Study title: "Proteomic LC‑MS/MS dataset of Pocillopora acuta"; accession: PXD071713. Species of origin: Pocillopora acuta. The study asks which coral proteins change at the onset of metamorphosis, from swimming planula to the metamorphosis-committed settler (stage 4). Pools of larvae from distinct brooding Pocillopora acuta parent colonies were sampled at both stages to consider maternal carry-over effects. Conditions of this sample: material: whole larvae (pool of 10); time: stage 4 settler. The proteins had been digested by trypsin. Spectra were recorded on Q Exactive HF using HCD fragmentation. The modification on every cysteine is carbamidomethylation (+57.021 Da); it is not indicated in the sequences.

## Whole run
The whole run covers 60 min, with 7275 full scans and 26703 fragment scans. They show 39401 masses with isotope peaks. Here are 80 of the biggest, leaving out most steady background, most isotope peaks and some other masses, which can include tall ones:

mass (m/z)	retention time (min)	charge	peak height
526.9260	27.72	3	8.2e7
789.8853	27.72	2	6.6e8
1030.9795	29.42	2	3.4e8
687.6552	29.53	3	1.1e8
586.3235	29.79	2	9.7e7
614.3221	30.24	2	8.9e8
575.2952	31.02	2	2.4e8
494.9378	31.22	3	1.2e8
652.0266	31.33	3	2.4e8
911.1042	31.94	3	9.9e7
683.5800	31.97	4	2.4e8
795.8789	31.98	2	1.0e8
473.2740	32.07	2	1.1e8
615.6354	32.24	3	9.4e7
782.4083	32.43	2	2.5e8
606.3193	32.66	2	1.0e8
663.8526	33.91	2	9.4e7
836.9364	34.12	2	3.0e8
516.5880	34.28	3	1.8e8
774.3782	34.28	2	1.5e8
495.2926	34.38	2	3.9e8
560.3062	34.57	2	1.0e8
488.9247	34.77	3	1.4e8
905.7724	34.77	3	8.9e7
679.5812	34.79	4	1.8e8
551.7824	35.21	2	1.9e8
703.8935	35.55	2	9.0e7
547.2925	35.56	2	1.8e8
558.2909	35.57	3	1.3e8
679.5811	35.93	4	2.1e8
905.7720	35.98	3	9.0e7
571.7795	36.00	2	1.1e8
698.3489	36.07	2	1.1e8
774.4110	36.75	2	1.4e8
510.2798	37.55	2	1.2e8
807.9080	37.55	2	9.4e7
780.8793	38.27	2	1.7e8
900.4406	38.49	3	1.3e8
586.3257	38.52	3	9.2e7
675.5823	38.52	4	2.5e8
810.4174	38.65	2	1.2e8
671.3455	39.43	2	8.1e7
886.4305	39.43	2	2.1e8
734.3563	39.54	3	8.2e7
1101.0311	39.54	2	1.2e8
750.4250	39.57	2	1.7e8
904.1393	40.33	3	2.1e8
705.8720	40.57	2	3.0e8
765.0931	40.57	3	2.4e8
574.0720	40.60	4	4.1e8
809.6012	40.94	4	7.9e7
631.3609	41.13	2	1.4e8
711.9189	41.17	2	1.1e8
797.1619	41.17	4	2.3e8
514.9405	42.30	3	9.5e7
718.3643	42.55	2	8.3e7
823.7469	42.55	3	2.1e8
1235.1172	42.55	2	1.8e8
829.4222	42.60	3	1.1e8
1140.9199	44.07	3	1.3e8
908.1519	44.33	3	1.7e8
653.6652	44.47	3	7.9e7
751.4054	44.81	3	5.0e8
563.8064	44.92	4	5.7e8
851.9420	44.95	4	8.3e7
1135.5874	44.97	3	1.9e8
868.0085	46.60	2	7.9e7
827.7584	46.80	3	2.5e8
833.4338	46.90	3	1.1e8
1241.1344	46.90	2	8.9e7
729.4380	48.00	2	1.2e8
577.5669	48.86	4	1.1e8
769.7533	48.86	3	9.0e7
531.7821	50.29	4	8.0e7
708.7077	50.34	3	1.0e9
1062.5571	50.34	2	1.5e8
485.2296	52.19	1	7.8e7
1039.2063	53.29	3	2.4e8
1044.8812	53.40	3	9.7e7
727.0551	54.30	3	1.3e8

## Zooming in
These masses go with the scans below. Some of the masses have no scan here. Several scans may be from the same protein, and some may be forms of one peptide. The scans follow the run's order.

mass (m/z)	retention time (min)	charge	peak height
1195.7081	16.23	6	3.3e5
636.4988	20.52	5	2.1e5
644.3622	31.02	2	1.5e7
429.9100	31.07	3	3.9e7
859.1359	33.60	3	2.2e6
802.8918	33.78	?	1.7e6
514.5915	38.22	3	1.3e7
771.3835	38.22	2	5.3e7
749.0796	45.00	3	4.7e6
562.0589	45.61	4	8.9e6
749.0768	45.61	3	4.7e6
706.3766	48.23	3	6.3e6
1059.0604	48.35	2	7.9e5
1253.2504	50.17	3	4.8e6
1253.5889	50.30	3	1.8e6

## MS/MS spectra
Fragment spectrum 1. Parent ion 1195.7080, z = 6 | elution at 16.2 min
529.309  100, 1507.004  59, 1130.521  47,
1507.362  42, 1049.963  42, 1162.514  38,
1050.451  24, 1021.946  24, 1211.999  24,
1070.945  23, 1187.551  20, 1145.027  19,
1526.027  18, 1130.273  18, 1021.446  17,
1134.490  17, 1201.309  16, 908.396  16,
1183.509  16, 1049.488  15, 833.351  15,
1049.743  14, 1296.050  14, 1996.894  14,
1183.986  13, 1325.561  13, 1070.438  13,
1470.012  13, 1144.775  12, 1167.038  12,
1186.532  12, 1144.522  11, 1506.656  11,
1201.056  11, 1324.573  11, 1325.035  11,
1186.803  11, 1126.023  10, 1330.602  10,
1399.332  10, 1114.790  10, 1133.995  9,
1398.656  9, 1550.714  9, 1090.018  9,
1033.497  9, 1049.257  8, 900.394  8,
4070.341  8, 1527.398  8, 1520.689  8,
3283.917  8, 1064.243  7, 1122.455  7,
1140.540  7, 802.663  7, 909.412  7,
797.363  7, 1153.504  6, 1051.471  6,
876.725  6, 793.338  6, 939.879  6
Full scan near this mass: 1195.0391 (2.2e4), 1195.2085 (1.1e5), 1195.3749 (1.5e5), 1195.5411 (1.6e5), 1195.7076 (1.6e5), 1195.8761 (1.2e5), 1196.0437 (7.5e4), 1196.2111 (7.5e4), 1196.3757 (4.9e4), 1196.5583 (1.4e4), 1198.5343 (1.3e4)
Best hit: no confident match

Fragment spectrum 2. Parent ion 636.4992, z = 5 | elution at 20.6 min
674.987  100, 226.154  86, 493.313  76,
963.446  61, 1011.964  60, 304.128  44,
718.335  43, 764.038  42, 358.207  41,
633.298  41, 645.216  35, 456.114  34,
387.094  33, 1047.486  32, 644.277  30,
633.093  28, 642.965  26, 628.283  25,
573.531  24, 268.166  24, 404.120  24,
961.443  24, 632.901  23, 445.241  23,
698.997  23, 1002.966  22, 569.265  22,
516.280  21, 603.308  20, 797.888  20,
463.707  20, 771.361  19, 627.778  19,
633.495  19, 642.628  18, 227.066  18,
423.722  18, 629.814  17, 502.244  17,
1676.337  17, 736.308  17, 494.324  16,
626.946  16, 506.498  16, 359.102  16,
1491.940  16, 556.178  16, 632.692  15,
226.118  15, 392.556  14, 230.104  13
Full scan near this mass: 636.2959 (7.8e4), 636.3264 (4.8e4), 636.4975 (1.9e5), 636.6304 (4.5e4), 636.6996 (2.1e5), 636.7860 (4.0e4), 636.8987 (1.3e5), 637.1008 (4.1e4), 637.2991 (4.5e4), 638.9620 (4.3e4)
Best hit: QDCCVPKPVAPPSSCKEIYDKDSASPNK with an M+1 precursor (probable)
From: a variant or close relative of TLDc domain-containing protein (pdam_00023883, A0A3M6TH16, Pocillopora damicornis)
Peak labels: 358.207 = y3 +PNK, 445.241 = y4 +S, 516.280 = y5 +A, 603.308 = y6 +S, 718.335 = y7 +D, 423.722 = y8++ +K, 961.443 = y9 +D, 963.446 = y17++, 642.628 = y17+++, 1011.964 = y18++ +P, 674.987 = y18+++, 1047.486 = y19++ +A, 764.038 = y21+++ +PV, 404.120 = b3 +QDC, 1002.966 = y18-H2O++, 227.066 = b2-NH3, 387.094 = b3-NH3, 645.216 = b5-H2O, 569.265 = b10-H2O++, 632.692 = parent-H2O^5, 632.901 = parent-NH3^5, 226.154 = int. PK, 268.166 = int. PVA, 493.313 = int. PKPVA, 642.965 = y17+++ isotope

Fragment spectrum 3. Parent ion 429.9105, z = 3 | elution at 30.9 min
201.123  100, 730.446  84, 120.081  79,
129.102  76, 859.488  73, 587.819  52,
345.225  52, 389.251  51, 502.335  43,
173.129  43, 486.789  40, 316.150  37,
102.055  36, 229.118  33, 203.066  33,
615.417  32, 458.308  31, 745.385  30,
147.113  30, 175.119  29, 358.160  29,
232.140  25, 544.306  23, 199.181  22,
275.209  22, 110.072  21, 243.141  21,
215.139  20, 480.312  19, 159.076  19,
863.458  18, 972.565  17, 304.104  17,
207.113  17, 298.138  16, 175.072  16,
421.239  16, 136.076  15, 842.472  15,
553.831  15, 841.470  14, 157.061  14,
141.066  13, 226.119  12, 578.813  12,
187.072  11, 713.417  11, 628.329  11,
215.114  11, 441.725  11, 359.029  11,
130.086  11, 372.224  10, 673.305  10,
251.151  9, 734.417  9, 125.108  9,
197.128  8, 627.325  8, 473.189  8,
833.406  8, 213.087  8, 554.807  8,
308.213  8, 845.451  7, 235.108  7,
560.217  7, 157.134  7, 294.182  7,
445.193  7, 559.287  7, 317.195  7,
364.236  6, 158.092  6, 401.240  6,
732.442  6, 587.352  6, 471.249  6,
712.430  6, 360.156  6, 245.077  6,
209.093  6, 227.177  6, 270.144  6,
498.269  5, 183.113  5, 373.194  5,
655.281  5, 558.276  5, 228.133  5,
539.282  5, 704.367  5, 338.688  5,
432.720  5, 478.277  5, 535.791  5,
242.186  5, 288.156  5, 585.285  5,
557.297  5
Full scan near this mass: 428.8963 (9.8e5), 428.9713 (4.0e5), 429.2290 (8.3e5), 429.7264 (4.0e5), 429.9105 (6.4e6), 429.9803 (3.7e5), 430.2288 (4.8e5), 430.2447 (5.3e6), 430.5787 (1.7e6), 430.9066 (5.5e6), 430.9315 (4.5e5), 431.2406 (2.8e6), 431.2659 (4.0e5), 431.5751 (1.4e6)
Best hit: LSDLEDLINKK (secure)
From: TLDc domain-containing protein (pdam_00023883, A0A3M6TH16, Pocillopora damicornis)
Peak labels: 147.113 = y1 +K, 275.209 = y2 +K, 389.251 = y3 +N, 502.335 = y4 +I, 615.417 = y5 +L, 308.213 = y5++, 730.446 = y6 +D, 859.488 = y7 +E, 972.565 = y8 +L, 486.789 = y8++, 544.306 = y9++ +D, 587.819 = y10++ +S, 201.123 = b2 +LS, 316.150 = b3 +D, 558.276 = b5 +LE, 673.305 = b6 +D, 129.102 = y1-H2O, 130.086 = y1-NH3, 372.224 = y3-NH3, 712.430 = y6-H2O, 713.417 = y6-NH3, 841.470 = y7-H2O, 421.239 = y7-H2O++, 478.277 = y8-NH3++, 535.791 = y9-NH3++, 578.813 = y10-H2O++, 183.113 = b2-H2O, 298.138 = b3-H2O, 173.129 = a2, 288.156 = a3, 175.072 = int. SD-CO, 199.181 = int. LI-CO, 203.066 = int. SD, 227.177 = int. LI, 228.133 = int. IN, 229.118 = int. DL, 245.077 = int. ED, 358.160 = int. DLE, 445.193 = int. SDLE, 471.249 = int. LEDL, 473.189 = int. DLED, 102.055 = imm. E, 842.472 = y7-H2O isotope
Probable second peptide in the scan: GELKEFEIIGR, 3+, precursor 430.91. Ions: 175.119 = y1, 187.072 = b2, 232.140 = y2, 345.225 = y3, 458.308 = y4, 557.297 = b5, 587.352 = y5, 734.417 = y6, 833.406 = b7, 863.458 = y7

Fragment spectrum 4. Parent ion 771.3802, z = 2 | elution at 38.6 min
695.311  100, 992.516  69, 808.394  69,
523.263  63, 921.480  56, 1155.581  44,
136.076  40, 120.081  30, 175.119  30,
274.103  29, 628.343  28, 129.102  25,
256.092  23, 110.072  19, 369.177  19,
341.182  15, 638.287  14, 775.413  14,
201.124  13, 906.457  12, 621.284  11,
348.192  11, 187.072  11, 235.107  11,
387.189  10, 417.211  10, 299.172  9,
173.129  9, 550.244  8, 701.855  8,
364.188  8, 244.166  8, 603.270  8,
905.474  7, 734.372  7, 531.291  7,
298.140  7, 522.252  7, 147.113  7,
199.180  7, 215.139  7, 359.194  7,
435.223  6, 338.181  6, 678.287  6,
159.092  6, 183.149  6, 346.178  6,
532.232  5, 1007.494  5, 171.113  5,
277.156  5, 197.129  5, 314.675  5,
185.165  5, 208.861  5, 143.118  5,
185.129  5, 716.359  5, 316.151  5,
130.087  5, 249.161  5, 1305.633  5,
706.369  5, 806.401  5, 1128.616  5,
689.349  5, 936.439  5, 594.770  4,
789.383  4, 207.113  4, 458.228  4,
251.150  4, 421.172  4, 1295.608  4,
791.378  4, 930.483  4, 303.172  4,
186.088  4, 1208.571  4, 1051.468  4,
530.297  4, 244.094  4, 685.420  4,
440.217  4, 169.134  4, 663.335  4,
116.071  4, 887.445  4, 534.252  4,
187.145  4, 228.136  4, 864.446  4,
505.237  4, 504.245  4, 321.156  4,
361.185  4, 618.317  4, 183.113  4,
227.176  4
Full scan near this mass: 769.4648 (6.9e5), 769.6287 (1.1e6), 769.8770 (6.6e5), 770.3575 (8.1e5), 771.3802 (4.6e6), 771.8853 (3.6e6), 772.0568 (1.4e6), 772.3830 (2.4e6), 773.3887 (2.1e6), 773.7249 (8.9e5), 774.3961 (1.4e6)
Best hit: ADSLYALIGDGQYR (secure)
From: TLDc domain-containing protein (pdam_00023883, A0A3M6TH16, Pocillopora damicornis)
Peak labels: 175.119 = y1 +R, 338.181 = y2 +Y, 523.263 = y4 +GQ, 638.287 = y5 +D, 695.311 = y6 +G, 808.394 = y7 +I, 921.480 = y8 +L, 992.516 = y9 +A, 1155.581 = y10 +Y, 187.072 = b2 +AD, 274.103 = b3 +S, 387.189 = b4 +L, 621.284 = b6 +YA, 734.372 = b7 +L, 321.156 = y2-NH3, 678.287 = y6-NH3, 256.092 = b3-H2O, 369.177 = b4-H2O, 716.359 = b7-H2O, 359.194 = a4, 143.118 = int. IG-CO, 171.113 = int. IG, 173.129 = int. SL-CO, 183.113 = int. SL-H2O, 185.129 = int. AL, 186.088 = int. GQ, 199.180 = int. LI-CO, 201.124 = int. SL, 207.113 = int. YA-CO, 227.176 = int. LI, 235.107 = int. YA, 249.161 = int. LY-CO, 277.156 = int. LY, 298.140 = int. DSL-H2O, 316.151 = int. DSL, 346.178 = int. SLY-H2O, 348.192 = int. LYA, 364.188 = int. SLY, 435.223 = int. SLYA, 136.076 = imm. Y

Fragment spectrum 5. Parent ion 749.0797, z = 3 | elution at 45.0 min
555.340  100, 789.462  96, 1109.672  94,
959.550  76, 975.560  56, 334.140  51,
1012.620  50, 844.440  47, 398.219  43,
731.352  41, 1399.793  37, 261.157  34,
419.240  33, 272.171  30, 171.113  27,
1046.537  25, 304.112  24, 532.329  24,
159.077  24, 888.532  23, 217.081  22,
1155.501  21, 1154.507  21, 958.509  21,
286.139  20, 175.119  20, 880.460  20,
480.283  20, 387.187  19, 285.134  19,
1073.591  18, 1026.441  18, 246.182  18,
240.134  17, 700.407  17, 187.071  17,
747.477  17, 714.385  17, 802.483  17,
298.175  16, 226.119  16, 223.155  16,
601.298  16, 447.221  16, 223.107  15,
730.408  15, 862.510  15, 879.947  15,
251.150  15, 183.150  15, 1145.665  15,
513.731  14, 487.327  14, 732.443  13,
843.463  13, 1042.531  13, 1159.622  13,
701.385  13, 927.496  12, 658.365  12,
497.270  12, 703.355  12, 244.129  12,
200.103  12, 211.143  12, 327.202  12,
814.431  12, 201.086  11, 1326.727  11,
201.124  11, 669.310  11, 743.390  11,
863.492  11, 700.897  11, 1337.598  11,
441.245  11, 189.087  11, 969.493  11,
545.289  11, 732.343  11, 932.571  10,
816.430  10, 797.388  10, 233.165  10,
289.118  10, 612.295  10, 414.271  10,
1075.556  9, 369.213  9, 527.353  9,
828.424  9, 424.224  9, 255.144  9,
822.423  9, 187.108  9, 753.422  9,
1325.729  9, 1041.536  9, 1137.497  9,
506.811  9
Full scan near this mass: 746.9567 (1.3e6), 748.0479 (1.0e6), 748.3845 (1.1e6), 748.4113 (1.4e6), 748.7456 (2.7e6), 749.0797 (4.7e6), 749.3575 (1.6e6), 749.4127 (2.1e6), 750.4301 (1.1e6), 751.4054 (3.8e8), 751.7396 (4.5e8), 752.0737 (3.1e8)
Best hit: KLCSQILDKLSDLEDLINK (probable)
From: TLDc domain-containing protein (pdam_00023883, A0A3M6TH16, Pocillopora damicornis)
Peak labels: 261.157 = y2 +NK, 487.327 = y4 +LI, 1046.537 = y9, 1159.622 = y10 +L, 843.463 = b7, 958.509 = b8 +D, 701.385 = b12++, 822.423 = b14++ +LE, 879.947 = b15++ +D, 244.129 = y2-NH3, 927.496 = b16-H2O++, 1041.536 = b18-NH3++, 743.390 = parent-NH3+++

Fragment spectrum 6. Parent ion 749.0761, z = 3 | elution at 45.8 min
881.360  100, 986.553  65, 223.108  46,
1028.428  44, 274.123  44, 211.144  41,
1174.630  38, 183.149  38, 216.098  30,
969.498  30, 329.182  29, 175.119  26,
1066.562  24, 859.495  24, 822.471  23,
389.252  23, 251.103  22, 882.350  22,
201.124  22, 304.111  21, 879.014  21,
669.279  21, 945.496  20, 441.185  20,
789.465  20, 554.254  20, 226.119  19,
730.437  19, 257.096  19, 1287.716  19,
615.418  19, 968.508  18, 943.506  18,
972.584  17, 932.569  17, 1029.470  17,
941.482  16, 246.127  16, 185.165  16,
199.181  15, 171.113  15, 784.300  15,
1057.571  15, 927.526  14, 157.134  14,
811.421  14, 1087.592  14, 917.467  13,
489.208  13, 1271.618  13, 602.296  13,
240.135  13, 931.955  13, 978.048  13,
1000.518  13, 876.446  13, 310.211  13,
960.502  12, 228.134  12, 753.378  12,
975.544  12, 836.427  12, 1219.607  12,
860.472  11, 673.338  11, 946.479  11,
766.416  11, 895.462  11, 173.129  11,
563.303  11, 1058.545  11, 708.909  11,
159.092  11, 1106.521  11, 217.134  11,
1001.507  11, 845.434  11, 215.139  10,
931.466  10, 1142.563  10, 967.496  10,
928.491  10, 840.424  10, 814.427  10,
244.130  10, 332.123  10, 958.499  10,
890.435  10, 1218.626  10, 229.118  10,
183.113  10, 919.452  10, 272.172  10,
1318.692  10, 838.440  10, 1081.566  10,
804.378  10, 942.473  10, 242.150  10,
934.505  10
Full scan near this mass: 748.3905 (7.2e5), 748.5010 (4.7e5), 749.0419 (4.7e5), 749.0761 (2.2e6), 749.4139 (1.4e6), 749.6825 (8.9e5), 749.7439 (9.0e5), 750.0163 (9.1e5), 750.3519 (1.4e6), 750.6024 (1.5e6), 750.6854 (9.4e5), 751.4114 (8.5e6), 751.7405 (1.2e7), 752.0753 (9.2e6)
Against scan 3, this peptide measures about 957.50 Da heavier. Recurring here: that scan's y3, y5, y6, y7 and y8. Moved by the same mass, divided by the ion's charge: that scan's y10++ to 1066.562 (y18++ here).
Best hit: LCSQILDKLSDLEDLINKK (secure)
From: TLDc domain-containing protein (pdam_00023883, A0A3M6TH16, Pocillopora damicornis)
Peak labels: 389.252 = y3 +NKK, 615.418 = y5 +LI, 730.437 = y6 +D, 859.495 = y7 +E, 972.584 = y8 +L, 1087.592 = y9 +D, 1174.630 = y10 +S, 1287.716 = y11 +L, 822.471 = y14++ +LDK, 879.014 = y15++ +I, 986.553 = y17++ +SQ, 1066.562 = y18++ +C, 274.123 = b2 +LC, 489.208 = b4 +SQ, 602.296 = b5 +I, 958.499 = b8 +LDK, 934.505 = y16-NH3++, 978.048 = y17-NH3++, 1057.571 = y18-H2O++, 941.482 = b8-NH3, 246.127 = a2, 329.182 = int. SQI

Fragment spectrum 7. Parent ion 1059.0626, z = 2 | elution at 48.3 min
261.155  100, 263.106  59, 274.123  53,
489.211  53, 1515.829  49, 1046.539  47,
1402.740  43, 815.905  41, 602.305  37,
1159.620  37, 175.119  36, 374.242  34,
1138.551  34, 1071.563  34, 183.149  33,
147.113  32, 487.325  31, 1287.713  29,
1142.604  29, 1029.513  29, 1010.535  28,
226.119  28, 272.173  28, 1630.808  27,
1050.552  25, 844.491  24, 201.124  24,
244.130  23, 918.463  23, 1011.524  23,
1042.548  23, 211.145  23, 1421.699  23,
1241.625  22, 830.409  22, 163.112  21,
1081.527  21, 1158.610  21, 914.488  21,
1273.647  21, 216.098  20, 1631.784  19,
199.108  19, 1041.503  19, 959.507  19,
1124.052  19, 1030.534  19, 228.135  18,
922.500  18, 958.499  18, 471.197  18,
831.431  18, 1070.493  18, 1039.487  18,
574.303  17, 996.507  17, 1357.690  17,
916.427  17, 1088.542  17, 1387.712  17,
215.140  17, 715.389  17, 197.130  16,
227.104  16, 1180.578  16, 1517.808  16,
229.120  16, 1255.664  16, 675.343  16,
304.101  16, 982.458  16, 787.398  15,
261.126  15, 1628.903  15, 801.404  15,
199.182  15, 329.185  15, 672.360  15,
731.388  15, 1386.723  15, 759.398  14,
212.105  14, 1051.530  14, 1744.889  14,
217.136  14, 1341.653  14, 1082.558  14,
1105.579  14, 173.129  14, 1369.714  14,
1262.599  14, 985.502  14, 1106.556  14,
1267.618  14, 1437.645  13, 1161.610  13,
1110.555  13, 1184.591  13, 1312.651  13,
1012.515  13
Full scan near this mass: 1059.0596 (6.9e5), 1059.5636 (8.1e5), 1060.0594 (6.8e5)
Against scan 6, the neutral mass is about 128.10 Da lighter. Recurring here: that scan's b2, b4, b5 and b8. Shifted by that mass: that scan's y3 to 261.155 (y2 here), y5 to 487.325 (y4 here), y7 to 731.388 (y6 here), y8 to 844.491 (y7 here), y9 to 959.507 (y8 here).
Best hit: LCSQILDKLSDLEDLINK (secure)
From: TLDc domain-containing protein (pdam_00023883, A0A3M6TH16, Pocillopora damicornis)
Peak labels: 147.113 = y1 +K, 261.155 = y2 +N, 374.242 = y3 +I, 487.325 = y4 +L, 731.388 = y6 +ED, 844.491 = y7 +L, 959.507 = y8 +D, 1046.539 = y9 +S, 1159.620 = y10 +L, 1287.713 = y11 +K, 1402.740 = y12 +D, 1515.829 = y13 +L, 1628.903 = y14 +I, 922.500 = y16++ +SQ, 274.123 = b2 +LC, 489.211 = b4 +SQ, 602.305 = b5 +I, 715.389 = b6 +L, 830.409 = b7 +D, 958.499 = b8 +K, 1158.610 = b10 +LS, 1273.647 = b11 +D, 1386.723 = b12 +L, 1630.808 = b14 +ED, 815.905 = b14++, 244.130 = y2-NH3, 1029.513 = y9-NH3, 1142.604 = y10-NH3, 471.197 = b4-H2O, 1369.714 = b12-NH3, 574.303 = a5, 1050.552 = parent-NH3++, 173.129 = int. LS-CO, 201.124 = int. LS, 216.098 = int. SQ, 228.135 = int. IN, 229.120 = int. LD

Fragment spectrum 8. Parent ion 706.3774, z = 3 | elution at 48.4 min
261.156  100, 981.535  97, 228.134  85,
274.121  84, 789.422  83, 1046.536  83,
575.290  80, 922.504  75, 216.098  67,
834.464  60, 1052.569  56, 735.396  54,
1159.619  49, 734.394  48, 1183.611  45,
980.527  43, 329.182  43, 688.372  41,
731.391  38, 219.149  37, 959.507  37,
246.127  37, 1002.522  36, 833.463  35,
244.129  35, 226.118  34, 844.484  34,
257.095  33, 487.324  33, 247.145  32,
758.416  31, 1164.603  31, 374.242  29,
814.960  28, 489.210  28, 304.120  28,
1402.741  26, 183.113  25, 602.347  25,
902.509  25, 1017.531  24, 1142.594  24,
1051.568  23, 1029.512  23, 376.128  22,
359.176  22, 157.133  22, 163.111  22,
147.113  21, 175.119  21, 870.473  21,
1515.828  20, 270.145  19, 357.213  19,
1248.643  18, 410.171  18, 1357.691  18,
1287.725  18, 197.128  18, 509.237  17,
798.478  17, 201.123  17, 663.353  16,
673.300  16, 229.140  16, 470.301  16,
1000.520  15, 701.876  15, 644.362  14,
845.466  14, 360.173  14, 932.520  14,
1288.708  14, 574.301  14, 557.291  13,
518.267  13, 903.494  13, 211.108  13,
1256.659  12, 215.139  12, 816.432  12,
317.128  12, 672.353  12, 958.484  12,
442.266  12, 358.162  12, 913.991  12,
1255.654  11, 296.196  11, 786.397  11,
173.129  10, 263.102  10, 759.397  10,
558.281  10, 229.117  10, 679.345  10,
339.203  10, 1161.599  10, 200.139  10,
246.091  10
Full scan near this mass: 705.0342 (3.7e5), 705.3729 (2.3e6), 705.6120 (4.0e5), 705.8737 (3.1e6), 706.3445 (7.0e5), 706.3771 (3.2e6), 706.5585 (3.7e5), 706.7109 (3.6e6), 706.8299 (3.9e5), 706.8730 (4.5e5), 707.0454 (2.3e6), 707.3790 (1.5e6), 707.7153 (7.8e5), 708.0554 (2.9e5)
Same neutral mass as scan 7, in a different charge state and at about the same time. The peaks in common include scan 7's y7, y8, y9, y10, y11, y12, y13 and y16++.
Best hit: LCSQILDKLSDLEDLINK (secure)
From: TLDc domain-containing protein (pdam_00023883, A0A3M6TH16, Pocillopora damicornis)
Peak labels: 147.113 = y1 +K, 261.156 = y2 +N, 374.242 = y3 +I, 487.324 = y4 +L, 602.347 = y5 +D, 731.391 = y6 +E, 844.484 = y7 +L, 959.507 = y8 +D, 1046.536 = y9 +S, 1159.619 = y10 +L, 1287.725 = y11 +K, 644.362 = y11++, 1402.741 = y12 +D, 701.876 = y12++, 1515.828 = y13 +L, 758.416 = y13++, 814.960 = y14++ +I, 922.504 = y16++ +SQ, 1002.522 = y17++ +C, 274.121 = b2 +LC, 489.210 = b4 +SQ, 244.129 = y2-NH3, 357.213 = y3-NH3, 470.301 = y4-NH3, 1029.512 = y9-NH3, 1142.594 = y10-NH3, 870.473 = y15-NH3++, 913.991 = y16-NH3++, 246.127 = a2, 329.182 = int. SQI, 358.162 = int. DLE, 376.128 = int. CSQ, 442.266 = int. SQIL
Probable second peptide in the scan: LNMAFVANLFNR, 2+, precursor 705.37. Ions: 175.119 = y1, 228.134 = b2, 359.176 = b3, 663.353 = y5, 734.394 = y6, 833.463 = y7, 980.527 = y8, 1051.568 = y9

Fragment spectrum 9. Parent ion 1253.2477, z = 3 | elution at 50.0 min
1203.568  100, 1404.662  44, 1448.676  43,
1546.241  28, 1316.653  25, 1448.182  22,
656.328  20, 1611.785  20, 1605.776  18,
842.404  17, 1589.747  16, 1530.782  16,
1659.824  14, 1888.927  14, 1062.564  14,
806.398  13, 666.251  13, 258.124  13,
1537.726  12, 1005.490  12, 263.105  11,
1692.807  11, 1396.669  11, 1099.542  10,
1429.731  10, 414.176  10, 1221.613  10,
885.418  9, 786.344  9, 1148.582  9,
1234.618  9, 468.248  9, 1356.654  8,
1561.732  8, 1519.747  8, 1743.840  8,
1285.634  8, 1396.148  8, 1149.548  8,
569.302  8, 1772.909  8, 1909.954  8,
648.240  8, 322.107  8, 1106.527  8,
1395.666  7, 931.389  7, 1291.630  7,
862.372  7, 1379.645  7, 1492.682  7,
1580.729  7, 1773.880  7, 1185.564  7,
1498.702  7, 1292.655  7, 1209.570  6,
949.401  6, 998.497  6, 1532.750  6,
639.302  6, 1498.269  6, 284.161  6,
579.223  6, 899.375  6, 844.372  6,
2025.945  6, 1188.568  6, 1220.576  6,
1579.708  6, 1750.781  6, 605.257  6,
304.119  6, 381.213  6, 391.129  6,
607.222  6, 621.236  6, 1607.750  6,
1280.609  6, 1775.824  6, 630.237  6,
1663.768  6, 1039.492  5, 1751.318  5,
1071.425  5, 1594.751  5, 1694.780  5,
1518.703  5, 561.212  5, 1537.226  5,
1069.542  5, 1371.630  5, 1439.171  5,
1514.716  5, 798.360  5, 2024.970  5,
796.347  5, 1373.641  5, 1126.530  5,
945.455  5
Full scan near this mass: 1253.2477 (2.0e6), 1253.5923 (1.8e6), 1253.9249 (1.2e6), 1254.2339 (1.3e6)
Best hit: not identified

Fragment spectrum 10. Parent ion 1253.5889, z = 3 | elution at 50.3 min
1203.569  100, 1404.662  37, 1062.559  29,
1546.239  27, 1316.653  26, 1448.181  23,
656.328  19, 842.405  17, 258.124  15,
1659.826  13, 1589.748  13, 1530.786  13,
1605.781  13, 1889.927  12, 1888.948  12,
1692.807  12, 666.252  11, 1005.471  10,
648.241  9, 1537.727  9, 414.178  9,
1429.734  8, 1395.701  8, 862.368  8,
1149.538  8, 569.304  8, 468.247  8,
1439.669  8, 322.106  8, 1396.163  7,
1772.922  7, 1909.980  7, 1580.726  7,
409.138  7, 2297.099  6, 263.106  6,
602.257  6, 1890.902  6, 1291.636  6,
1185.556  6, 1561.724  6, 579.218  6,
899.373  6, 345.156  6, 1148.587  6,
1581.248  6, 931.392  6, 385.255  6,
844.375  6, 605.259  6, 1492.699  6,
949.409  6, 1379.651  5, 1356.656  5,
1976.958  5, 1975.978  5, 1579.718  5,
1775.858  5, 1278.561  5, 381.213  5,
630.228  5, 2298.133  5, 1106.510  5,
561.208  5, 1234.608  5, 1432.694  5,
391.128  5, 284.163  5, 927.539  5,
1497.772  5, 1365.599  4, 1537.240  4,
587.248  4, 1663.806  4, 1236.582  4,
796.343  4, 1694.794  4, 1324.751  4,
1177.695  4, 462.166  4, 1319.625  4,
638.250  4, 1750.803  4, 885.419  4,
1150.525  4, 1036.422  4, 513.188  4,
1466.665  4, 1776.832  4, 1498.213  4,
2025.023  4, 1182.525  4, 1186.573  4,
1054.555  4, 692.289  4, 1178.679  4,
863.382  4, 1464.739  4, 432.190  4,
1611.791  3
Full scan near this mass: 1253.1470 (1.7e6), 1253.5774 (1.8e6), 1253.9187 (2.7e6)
Best hit: VWSSMSSVSPENGDTGLDHLETLLPTYWSTSFSK (secure)
From: a variant or close relative of TLDc domain-containing protein (pdam_00023883, A0A3M6TH16, Pocillopora damicornis)
Peak labels: 381.213 = y3 +FSK, 468.247 = y4 +S, 569.304 = y5 +T, 656.328 = y6 +S, 842.405 = y7 +W, 1005.471 = y8 +Y, 1106.510 = y9 +T, 1203.569 = y10 +P, 1316.653 = y11 +L, 1429.734 = y12 +L, 1530.786 = y13 +T, 1659.826 = y14 +E, 1772.922 = y15 +L, 1909.980 = y16 +H, 2025.023 = y17 +D, 1148.587 = y20++ +TGL, 1234.608 = y22++ +GD, 1291.636 = y23++ +N, 1404.662 = y25++ +PE, 1448.181 = y26++ +S, 1185.556 = y10-H2O, 1396.163 = y25-NH3++, 1439.669 = y26-NH3++, 284.163 = int. VSP

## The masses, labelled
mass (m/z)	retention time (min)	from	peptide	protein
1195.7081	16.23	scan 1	unassigned	-
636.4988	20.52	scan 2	QDCCVPKPVAPPSSCKEIYDKDSASPNK with an M+1 precursor	a variant or close relative of TLDc domain-containing protein (A0A3M6TH16)
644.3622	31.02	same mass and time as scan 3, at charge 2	LSDLEDLINKK	TLDc domain-containing protein (A0A3M6TH16)
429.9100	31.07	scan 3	LSDLEDLINKK	TLDc domain-containing protein (A0A3M6TH16)
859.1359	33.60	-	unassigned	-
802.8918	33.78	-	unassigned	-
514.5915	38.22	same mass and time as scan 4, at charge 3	ADSLYALIGDGQYR	TLDc domain-containing protein (A0A3M6TH16)
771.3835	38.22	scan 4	ADSLYALIGDGQYR	TLDc domain-containing protein (A0A3M6TH16)
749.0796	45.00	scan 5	KLCSQILDKLSDLEDLINK	TLDc domain-containing protein (A0A3M6TH16)
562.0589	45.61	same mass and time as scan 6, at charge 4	LCSQILDKLSDLEDLINKK	TLDc domain-containing protein (A0A3M6TH16)
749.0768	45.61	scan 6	LCSQILDKLSDLEDLINKK	TLDc domain-containing protein (A0A3M6TH16)
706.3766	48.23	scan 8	LCSQILDKLSDLEDLINK	TLDc domain-containing protein (A0A3M6TH16)
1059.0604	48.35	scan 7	LCSQILDKLSDLEDLINK	TLDc domain-containing protein (A0A3M6TH16)
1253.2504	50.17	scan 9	unassigned	-
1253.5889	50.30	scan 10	VWSSMSSVSPENGDTGLDHLETLLPTYWSTSFSK	a variant or close relative of TLDc domain-containing protein (A0A3M6TH16)

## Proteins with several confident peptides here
- Scans 2, 3, 4, 5, 6, 7, 8 and 10: 7 peptides of TLDc domain-containing protein (pdam_00023883, A0A3M6TH16, Pocillopora damicornis) or of its close relatives.